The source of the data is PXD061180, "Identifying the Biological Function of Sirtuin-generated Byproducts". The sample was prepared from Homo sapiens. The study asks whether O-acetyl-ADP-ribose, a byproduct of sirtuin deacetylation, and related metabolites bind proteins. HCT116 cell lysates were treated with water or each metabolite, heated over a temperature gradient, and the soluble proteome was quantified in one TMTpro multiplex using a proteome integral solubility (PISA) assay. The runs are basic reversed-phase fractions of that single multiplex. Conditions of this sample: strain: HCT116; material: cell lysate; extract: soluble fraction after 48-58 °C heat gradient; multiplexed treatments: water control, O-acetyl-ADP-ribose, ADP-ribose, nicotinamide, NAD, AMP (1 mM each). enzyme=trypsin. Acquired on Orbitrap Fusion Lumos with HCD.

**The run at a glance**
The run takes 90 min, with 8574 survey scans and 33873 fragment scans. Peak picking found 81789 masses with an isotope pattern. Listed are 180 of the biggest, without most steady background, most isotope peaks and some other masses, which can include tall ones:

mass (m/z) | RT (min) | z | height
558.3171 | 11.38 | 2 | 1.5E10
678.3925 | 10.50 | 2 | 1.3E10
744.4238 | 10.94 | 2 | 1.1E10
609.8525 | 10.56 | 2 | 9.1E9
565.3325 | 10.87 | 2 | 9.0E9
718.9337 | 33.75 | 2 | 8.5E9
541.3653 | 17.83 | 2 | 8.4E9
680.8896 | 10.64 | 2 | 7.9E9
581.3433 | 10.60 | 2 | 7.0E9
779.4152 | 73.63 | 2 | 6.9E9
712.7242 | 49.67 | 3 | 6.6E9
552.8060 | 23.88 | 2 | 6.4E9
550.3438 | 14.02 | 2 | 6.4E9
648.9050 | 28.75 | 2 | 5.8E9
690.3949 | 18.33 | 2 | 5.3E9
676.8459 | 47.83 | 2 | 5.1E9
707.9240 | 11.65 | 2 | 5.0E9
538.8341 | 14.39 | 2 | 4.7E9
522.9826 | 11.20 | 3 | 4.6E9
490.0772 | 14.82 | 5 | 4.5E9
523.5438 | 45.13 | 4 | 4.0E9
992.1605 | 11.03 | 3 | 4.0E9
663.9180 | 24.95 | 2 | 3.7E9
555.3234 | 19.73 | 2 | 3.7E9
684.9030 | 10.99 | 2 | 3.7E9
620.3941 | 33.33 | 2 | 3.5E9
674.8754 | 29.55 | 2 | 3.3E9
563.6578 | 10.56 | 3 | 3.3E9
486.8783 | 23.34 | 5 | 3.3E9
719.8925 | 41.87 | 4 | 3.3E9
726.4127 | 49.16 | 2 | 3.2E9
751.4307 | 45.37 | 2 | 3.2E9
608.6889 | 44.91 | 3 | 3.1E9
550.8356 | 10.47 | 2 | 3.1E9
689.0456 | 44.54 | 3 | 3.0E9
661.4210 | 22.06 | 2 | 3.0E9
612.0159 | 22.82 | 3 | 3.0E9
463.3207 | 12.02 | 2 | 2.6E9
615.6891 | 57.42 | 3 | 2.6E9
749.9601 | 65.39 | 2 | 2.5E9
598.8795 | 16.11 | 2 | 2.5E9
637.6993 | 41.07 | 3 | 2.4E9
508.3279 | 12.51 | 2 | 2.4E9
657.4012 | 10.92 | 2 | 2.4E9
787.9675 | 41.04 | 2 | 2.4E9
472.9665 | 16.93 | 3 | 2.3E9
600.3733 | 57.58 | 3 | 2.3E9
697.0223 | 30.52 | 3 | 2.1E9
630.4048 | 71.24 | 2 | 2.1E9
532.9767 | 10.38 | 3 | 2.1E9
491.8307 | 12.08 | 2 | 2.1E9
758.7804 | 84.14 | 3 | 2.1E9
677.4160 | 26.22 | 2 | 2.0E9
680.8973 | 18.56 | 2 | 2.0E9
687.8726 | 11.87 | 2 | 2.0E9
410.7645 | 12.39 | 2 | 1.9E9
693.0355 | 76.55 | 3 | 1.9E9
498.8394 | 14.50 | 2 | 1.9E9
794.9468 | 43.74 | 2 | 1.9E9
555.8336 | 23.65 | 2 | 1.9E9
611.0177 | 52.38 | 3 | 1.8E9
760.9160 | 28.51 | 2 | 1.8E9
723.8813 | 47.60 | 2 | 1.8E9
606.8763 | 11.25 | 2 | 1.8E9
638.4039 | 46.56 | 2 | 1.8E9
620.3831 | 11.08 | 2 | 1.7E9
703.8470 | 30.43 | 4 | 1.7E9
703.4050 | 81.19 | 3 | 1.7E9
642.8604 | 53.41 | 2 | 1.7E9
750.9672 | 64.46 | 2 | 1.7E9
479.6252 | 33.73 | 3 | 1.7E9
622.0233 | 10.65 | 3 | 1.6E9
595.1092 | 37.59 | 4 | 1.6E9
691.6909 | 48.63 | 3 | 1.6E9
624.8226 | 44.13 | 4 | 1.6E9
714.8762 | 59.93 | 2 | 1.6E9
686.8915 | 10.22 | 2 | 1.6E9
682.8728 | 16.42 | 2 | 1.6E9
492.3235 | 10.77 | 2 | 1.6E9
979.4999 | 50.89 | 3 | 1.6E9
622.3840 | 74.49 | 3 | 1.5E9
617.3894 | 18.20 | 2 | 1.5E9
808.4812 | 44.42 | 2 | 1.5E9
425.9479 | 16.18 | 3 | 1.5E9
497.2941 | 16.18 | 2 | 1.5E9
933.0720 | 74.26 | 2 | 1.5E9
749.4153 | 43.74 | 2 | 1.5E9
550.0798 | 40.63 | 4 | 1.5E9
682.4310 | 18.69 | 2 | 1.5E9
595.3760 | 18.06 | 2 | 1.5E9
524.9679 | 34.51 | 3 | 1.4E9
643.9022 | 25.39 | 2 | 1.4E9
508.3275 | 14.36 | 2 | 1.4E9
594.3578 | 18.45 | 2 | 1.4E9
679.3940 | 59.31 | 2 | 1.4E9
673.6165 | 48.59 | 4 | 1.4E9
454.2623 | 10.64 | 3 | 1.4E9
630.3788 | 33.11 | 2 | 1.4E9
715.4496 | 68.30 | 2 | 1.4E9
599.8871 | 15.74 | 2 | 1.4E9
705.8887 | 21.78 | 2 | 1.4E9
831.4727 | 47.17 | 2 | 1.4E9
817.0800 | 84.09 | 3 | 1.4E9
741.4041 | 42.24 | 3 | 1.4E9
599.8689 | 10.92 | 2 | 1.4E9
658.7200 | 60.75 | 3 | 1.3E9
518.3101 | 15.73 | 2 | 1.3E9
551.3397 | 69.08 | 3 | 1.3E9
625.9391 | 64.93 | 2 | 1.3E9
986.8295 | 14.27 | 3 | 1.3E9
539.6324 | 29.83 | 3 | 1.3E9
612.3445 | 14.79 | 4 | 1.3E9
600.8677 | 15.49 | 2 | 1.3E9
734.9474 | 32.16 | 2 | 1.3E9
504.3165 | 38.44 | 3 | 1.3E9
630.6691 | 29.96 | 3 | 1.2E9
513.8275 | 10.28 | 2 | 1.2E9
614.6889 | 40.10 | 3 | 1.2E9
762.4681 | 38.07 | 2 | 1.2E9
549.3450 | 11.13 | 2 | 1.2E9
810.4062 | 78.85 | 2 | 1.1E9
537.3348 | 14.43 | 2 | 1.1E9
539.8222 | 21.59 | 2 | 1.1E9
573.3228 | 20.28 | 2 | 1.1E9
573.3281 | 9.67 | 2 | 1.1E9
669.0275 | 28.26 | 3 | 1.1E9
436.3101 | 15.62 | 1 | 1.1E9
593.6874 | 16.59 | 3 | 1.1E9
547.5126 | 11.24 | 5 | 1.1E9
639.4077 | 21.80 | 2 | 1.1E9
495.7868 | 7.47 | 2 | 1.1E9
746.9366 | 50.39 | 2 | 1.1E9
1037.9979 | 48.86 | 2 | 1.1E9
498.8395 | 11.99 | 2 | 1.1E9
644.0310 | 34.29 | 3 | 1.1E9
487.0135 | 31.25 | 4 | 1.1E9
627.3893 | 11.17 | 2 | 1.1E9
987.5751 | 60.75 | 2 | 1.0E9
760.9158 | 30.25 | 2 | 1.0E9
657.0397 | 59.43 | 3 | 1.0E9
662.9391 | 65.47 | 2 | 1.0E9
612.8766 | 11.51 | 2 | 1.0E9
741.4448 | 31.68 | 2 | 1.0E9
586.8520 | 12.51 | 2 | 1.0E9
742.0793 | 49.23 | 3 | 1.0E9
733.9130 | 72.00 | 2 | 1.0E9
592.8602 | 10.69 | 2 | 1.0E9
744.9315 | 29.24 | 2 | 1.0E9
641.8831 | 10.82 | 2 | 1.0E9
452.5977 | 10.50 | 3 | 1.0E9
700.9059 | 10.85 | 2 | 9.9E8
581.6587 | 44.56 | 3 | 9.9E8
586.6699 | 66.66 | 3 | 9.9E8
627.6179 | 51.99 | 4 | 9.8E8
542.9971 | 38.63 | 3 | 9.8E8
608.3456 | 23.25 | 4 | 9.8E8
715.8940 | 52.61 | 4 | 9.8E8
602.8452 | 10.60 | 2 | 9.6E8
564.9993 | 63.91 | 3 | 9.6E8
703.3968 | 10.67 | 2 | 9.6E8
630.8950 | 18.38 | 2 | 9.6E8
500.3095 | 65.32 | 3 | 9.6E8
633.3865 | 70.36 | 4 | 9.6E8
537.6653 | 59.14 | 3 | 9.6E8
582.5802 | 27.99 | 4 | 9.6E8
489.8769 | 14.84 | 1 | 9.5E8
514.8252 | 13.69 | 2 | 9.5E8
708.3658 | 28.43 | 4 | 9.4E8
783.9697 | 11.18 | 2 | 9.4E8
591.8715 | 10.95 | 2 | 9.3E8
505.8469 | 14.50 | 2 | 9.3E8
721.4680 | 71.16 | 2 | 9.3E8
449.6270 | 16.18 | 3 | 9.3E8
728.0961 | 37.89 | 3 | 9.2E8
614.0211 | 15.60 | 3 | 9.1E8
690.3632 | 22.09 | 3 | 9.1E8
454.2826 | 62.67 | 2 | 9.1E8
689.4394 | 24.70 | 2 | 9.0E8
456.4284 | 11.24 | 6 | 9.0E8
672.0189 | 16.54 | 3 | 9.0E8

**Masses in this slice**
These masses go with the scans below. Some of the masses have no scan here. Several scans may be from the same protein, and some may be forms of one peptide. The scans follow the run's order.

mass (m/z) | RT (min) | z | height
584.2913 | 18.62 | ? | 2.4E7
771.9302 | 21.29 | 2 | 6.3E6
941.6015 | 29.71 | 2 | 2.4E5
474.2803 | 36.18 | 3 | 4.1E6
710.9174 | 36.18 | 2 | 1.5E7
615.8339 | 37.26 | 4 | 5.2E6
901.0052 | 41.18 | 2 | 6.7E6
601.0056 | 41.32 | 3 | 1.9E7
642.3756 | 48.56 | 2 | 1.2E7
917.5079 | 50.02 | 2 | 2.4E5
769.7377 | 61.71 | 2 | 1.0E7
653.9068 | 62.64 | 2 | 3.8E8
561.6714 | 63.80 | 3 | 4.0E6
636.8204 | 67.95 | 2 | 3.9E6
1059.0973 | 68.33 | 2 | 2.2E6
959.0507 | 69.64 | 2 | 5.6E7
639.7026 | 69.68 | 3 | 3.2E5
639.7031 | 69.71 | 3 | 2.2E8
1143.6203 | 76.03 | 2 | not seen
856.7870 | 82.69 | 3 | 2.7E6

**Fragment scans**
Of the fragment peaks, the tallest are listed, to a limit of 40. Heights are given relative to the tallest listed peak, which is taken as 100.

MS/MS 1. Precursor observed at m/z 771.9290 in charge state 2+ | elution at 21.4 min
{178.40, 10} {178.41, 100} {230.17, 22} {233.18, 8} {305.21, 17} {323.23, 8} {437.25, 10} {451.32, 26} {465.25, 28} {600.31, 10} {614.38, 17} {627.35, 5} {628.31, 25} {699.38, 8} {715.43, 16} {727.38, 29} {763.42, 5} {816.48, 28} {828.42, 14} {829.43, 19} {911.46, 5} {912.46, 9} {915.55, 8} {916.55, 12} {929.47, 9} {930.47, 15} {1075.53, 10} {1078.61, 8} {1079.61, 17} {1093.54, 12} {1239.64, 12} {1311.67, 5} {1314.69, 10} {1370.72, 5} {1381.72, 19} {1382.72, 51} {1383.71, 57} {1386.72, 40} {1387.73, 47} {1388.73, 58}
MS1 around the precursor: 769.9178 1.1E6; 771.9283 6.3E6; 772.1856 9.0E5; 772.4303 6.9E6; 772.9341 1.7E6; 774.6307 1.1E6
Best candidate: (tmtpro)-C(cam)YVTTYK(tmtpro)
Conf.: firm, 99%
Annotation:
451.32,y1
614.38,y2
715.43,y3
816.48,y4
915.55,y5
1078.61,y6
465.25,b1
628.31,b2
727.38,b3
828.42,b4
929.47,b5
911.46,b5-H2O
437.25,a1
600.31,a2
699.38,a3
305.21,intact tag

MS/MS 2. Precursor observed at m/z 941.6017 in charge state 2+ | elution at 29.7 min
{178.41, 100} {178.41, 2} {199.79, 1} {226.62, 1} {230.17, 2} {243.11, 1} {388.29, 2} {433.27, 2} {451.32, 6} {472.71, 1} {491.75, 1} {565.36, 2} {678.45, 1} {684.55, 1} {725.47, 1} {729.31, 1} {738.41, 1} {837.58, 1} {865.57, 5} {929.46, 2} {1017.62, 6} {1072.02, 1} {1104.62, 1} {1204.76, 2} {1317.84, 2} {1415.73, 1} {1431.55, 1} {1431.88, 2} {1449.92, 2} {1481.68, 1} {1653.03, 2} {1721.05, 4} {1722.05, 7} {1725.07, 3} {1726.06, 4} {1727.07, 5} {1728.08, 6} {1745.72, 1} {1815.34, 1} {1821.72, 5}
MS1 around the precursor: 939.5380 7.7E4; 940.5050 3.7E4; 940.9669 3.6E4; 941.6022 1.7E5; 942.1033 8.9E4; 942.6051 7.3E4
Best candidate: (tmtpro)-QK(tmtpro)PELLNK(tmtpro)
Conf.: firm, 99%
Annotation:
451.32,y1
565.36,y2
678.45,y3
1017.62,y6
1449.92,y7
725.47,y7++
433.27,b1
865.57,b2
1204.76,b5
1317.84,b6
1431.88,b7
837.58,a2

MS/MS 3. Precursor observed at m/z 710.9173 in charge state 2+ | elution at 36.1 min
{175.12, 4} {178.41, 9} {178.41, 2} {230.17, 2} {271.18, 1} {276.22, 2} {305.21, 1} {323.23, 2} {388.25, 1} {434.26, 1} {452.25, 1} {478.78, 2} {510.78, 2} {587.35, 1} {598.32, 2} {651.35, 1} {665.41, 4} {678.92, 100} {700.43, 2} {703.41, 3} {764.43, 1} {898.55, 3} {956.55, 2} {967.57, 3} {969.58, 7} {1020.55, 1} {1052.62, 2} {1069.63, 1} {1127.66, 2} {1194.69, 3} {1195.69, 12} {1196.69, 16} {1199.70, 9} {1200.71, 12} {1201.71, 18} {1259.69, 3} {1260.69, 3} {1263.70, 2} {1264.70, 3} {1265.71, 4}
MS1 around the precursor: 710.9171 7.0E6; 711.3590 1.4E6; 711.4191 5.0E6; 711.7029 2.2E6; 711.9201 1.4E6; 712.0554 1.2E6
Best candidate: (tmtpro)-M(ox)AGAIAQGLIR
Conf.: good, 90%
Annotation:
175.12,y1
898.55,y9
969.58,y10
452.25,b1
651.35,b4
764.43,b5
1020.55,b8
271.18,y2-NH3
587.35,b4-CH4SO
700.43,b5-CH4SO
956.55,b8-CH4SO
1069.63,b9-CH4SO
678.92,p-CH4SO++
305.21,intact tag

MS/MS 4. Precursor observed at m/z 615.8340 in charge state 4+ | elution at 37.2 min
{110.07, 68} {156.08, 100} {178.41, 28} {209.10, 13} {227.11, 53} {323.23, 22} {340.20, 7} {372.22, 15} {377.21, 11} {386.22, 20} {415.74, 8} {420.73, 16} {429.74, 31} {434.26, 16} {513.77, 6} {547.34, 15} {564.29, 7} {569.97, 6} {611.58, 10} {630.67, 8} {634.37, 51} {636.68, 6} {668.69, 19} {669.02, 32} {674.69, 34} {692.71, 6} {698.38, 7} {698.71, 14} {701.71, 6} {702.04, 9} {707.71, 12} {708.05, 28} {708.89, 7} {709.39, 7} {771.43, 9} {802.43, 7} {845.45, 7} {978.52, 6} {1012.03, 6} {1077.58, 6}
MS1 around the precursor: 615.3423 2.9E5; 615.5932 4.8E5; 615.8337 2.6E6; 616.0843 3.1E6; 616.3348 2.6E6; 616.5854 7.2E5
Best candidate: none found

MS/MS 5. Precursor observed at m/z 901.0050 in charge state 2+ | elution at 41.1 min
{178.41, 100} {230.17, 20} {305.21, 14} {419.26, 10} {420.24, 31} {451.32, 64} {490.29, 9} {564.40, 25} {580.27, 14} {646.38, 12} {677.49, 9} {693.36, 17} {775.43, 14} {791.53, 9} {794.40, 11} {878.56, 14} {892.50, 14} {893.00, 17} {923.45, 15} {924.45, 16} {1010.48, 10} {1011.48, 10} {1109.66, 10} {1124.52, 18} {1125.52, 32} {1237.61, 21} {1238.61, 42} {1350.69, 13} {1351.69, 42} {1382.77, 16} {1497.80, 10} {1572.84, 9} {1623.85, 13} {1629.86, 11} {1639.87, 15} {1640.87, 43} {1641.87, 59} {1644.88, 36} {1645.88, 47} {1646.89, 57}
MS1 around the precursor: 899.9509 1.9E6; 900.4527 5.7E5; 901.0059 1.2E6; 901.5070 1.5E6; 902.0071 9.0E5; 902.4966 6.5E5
Best candidate: (tmtpro)-DC(cam)LTESNLIK(tmtpro)
Conf.: firm, 99%
Annotation:
451.32,y1
564.40,y2
677.49,y3
791.53,y4
878.56,y5
420.24,b1
580.27,b2
693.36,b3
794.40,b4
923.45,b5
1010.48,b6
1124.52,b7
1237.61,b8
1350.69,b9
305.21,intact tag
924.45,b5 iso1
1011.48,b6 iso1

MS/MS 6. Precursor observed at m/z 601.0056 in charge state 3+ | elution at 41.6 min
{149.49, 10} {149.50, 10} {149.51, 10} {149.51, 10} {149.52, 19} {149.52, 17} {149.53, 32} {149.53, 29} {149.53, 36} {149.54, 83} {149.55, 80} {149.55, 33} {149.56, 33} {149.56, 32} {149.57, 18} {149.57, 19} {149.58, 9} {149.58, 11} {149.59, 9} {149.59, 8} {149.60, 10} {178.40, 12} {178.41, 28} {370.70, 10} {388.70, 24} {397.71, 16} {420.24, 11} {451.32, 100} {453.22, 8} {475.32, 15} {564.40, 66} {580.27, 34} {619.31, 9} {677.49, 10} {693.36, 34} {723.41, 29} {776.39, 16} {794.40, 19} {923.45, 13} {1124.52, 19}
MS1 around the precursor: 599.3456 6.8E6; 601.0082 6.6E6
The same neutral mass as scan 5, in a different charge state. Recurring here: scan 5's b2, b3, b4, b5, b7, y1, y2 and y3.
Best candidate: (tmtpro)-DC(cam)LTESNLIK(tmtpro)
Conf.: firm, 99%
Annotation:
451.32,y1
564.40,y2
677.49,y3
420.24,b1
580.27,b2
693.36,b3
794.40,b4
923.45,b5
1124.52,b7
776.39,b4-H2O

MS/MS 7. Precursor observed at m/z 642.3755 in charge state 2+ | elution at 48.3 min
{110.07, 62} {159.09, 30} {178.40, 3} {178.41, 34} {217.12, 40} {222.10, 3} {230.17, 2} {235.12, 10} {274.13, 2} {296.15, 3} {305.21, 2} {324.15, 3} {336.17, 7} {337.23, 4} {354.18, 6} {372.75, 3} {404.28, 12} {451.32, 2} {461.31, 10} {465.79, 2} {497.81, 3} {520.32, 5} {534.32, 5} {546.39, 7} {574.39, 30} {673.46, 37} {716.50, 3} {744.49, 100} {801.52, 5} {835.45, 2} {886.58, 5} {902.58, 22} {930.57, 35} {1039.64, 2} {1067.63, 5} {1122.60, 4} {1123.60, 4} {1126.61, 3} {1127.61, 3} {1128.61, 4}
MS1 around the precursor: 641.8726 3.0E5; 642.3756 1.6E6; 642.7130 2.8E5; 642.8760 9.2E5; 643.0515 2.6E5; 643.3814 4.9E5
Best candidate: (tmtpro)-VGIVAWHPT
Conf.: firm, 99%
Annotation:
217.12,y2
354.18,y3
404.28,b1
461.31,b2
574.39,b3
673.46,b4
744.49,b5
930.57,b6
1067.63,b7
534.32,b7++
336.17,y3-H2O
546.39,a3
716.50,a5
902.58,a6
1039.64,a7
235.12,int. HP
296.15,int. WH-CO
324.15,int. WH
110.07,immonium H
159.09,immonium W
305.21,intact tag

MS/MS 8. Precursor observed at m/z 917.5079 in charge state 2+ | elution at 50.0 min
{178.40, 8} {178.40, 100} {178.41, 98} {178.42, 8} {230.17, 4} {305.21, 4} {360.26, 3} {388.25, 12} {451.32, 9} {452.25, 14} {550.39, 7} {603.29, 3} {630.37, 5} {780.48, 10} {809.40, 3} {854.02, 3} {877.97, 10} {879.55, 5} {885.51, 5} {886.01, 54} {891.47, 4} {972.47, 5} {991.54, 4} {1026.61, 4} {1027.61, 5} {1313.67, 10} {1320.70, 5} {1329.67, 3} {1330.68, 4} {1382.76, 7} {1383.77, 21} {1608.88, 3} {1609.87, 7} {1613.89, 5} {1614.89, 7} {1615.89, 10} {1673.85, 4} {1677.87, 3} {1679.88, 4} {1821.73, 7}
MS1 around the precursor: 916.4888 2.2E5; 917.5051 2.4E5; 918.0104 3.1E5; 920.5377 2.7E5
Best candidate: (tmtpro)-M(ox)PC(cam)VFVTEVK(tmtpro)
Conf.: good, 90%
Annotation:
451.32,y1
550.39,y2
780.48,y4
879.55,y5
1026.61,y6
1382.76,y9
452.25,b1
891.47,b5-CH4SO
885.51,p-CH4SO++
305.21,intact tag
1027.61,y6 iso1

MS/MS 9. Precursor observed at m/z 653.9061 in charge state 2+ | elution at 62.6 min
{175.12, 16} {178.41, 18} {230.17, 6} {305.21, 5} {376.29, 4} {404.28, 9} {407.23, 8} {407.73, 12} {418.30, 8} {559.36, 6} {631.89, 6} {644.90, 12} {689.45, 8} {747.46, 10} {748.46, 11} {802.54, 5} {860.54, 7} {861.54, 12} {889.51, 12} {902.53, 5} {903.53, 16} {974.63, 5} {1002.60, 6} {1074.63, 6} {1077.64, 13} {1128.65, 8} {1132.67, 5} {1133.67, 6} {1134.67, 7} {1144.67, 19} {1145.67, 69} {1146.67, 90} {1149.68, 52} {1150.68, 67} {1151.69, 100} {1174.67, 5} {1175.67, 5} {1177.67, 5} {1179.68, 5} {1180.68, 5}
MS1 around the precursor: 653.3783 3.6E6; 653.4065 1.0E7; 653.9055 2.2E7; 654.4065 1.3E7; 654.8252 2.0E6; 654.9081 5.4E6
Best candidate: (tmtpro)-LASILTSAAR
Conf.: good, 90%
Annotation:
175.12,y1
889.51,y9
418.30,b1
689.45,b4
802.54,b5
644.90,p-H2O++
305.21,intact tag
Likely co-fragmented peptide: (tmtpro)-VLTEIIASR, 2+, precursor 653.41. Ions: y5 559.36, b4 747.46, b5 860.54, y8 902.53

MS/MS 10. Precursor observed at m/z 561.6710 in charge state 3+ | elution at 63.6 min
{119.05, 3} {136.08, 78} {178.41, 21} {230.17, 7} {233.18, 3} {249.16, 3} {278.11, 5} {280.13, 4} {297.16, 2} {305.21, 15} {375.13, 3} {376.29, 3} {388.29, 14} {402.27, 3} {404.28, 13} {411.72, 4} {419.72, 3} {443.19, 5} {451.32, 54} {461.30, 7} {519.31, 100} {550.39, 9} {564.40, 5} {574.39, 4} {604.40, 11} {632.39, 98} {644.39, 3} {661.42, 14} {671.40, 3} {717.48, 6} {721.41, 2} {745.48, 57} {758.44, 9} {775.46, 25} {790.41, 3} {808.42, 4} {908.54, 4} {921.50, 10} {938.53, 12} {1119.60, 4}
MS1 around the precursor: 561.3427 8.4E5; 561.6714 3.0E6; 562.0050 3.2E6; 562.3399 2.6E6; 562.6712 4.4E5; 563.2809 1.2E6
Best candidate: (tmtpro)-VDILYNN(-nh3)IK(tmtpro)
Conf.: fair, 75%
Annotation:
451.32,y1
564.40,y2
661.42,y3
775.46,y4
938.53,y5
404.28,b1
519.31,b2
632.39,b3
745.48,b4
908.54,b5
1119.60,b7
644.39,y3-NH3
758.44,y4-NH3
921.50,y5-NH3
376.29,a1
604.40,a3
717.48,a4
278.11,int. YN
375.13,int. YNN(-nh3)
136.08,immonium Y
305.21,intact tag

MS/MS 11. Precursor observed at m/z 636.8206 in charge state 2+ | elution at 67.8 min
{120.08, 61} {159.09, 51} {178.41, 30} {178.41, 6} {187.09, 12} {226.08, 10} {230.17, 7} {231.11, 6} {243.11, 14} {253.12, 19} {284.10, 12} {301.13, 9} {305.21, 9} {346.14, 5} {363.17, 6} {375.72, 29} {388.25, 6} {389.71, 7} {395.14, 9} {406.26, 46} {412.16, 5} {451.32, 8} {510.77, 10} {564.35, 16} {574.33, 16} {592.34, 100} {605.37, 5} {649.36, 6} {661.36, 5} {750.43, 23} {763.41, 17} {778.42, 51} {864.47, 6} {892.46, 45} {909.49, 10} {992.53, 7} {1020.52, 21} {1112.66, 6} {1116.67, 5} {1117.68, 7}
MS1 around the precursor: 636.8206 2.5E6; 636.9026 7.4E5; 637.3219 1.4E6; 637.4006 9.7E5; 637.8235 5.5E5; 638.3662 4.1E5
Best candidate: (tmtpro)-TWWNQFS
Conf.: good, 95%
Annotation:
253.12,y2
406.26,b1
592.34,b2
778.42,b3
892.46,b4
1020.52,b5
363.17,y3-H2O
574.33,b2-H2O
564.35,a2
750.43,a3
864.47,a4
992.53,a5
243.11,int. NQ
301.13,int. WN
120.08,immonium F
159.09,immonium W
305.21,intact tag

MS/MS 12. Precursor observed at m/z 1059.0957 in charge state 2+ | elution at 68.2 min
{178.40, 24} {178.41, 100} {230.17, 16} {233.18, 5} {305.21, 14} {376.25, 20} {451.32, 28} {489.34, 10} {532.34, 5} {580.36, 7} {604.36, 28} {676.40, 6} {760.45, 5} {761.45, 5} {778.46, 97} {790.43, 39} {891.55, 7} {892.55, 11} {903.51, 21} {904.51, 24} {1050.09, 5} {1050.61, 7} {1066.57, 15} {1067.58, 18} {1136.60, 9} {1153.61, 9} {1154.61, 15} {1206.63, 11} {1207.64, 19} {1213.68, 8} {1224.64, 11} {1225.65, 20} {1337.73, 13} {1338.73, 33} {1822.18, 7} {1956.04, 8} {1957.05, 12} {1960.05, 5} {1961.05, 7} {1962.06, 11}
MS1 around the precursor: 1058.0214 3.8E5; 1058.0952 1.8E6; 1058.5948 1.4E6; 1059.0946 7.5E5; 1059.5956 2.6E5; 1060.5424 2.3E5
Best candidate: (tmtpro)-ALDADIYSAIPTEK(tmtpro) with an M+2 precursor
Conf.: firm, 99%
Annotation:
451.32,y1
580.36,y2
778.46,y4
891.55,y5
376.25,b1
489.34,b2
604.36,b3
790.43,b5
903.51,b6
1066.57,b7
1153.61,b8
1224.64,b9
1337.73,b10
760.45,y4-H2O
1206.63,b9-H2O
305.21,intact tag
761.45,y4-H2O iso1
892.55,y5 iso1
904.51,b6 iso1
1067.58,b7 iso1
1154.61,b8 iso1
1207.64,b9-H2O iso1
1225.65,b9 iso1
1338.73,b10 iso1

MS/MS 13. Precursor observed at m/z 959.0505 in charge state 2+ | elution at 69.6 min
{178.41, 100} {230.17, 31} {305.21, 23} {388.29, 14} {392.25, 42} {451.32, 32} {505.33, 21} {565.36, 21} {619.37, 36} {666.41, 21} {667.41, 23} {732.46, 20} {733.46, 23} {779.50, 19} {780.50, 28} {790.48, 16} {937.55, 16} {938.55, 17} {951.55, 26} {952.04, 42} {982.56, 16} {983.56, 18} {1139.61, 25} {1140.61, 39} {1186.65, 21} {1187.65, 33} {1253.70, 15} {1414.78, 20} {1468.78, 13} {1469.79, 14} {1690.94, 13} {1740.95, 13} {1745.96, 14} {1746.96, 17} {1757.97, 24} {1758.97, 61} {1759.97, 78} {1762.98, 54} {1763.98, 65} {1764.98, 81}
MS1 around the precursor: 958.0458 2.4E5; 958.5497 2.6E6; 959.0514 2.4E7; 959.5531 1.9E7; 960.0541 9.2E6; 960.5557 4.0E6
Best candidate: (tmtpro)-SINLGFSDLTNK(tmtpro)
Conf.: firm, 99%
Annotation:
451.32,y1
565.36,y2
666.41,y3
779.50,y4
392.25,b1
505.33,b2
619.37,b3
732.46,b4
305.21,intact tag

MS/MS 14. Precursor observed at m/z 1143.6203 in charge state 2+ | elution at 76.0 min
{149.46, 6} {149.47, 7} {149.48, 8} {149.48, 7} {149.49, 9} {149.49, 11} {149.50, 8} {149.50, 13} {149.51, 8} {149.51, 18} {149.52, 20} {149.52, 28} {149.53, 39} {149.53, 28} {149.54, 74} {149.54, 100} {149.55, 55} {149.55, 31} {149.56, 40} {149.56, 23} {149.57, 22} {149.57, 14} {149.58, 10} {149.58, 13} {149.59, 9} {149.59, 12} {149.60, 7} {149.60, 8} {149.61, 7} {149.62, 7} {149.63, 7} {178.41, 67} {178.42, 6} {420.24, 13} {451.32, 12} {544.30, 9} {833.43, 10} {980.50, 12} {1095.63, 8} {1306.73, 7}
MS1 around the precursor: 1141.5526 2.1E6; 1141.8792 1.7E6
Best candidate: (tmtpro)-N(deam)EGNIFPNPEATFVK(tmtpro)
Conf.: tentative, 60%
Annotation:
451.32,y1
1095.63,y7
1306.73,y9
420.24,b1
833.43,b5
980.50,b6

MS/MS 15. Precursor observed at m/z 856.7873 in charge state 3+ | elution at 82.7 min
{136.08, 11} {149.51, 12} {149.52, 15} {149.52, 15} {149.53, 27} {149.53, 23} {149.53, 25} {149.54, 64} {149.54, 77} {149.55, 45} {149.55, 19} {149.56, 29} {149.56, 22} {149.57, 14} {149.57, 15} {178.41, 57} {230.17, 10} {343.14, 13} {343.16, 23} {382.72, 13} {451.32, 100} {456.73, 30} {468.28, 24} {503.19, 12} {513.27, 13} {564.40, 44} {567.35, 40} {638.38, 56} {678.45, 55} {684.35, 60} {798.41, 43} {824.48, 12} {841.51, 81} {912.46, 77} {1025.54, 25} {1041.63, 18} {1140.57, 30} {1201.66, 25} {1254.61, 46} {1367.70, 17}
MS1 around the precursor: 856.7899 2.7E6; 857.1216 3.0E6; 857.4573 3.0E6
Best candidate: (tmtpro)-YVAC(cam)GGLDNIC(cam)SIYNLK(tmtpro)
Conf.: firm, 99%
Annotation:
451.32,y1
564.40,y2
678.45,y3
841.51,y4
1041.63,y6
1201.66,y7
468.28,b1
567.35,b2
638.38,b3
798.41,b4
912.46,b6
1025.54,b7
1140.57,b8
1254.61,b9
1367.70,b10
824.48,y4-NH3
343.16,int. LDN
503.19,int. DNIC(cam)
136.08,immonium Y

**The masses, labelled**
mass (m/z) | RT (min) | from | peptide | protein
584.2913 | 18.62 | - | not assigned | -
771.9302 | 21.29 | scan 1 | (tmtpro)-C(cam)YVTTYK(tmtpro) | RLIG1
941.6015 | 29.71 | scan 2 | (tmtpro)-QK(tmtpro)PELLNK(tmtpro) | SUPT16H
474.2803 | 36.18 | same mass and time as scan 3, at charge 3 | (tmtpro)-M(ox)AGAIAQGLIR | PYCR3
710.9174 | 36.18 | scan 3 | (tmtpro)-M(ox)AGAIAQGLIR | PYCR3
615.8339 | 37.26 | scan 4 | not assigned | -
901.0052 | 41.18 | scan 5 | (tmtpro)-DC(cam)LTESNLIK(tmtpro) | TGM2
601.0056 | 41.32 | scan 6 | (tmtpro)-DC(cam)LTESNLIK(tmtpro) | TGM2
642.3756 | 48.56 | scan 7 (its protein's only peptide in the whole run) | (tmtpro)-VGIVAWHPT | CORO1C (rests on one peptide)
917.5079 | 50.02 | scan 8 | (tmtpro)-M(ox)PC(cam)VFVTEVK(tmtpro) | RLIG1
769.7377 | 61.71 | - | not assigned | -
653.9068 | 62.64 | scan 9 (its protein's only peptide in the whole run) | (tmtpro)-LASILTSAAR | COASY (rests on one peptide)
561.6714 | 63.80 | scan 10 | (tmtpro)-VDILYNN(-nh3)IK(tmtpro) (uncertain) | SUPT16H, if the peptide is right
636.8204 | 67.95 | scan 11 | (tmtpro)-TWWNQFS | VAT1
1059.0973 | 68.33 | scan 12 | (tmtpro)-ALDADIYSAIPTEK(tmtpro) with an M+2 precursor | RLIG1
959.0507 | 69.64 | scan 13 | (tmtpro)-SINLGFSDLTNK(tmtpro) | SUPT16H
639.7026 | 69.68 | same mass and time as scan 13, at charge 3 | (tmtpro)-SINLGFSDLTNK(tmtpro) | SUPT16H
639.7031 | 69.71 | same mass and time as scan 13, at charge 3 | (tmtpro)-SINLGFSDLTNK(tmtpro) | SUPT16H
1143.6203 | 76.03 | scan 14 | (tmtpro)-N(deam)EGNIFPNPEATFVK(tmtpro) (uncertain) | SUPT16H, if the peptide is right
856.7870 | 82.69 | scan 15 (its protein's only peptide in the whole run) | (tmtpro)-YVAC(cam)GGLDNIC(cam)SIYNLK(tmtpro) | GNB1 (or a close relative) (rests on one peptide)

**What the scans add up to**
- Scans 1, 8 and 12: 3 peptides of RNA ligase 1 (RLIG1, Q8N999). These scans cover residues 11-20, 44-57 and 63-69 of its 325 residues.
- Scans 2 and 13: 2 peptides of FACT complex subunit SPT16 (SUPT16H, Q9Y5B9). These scans cover residues 336-343 and 378-389 of its 1047 residues. Scans 10 and 14 may belong here too.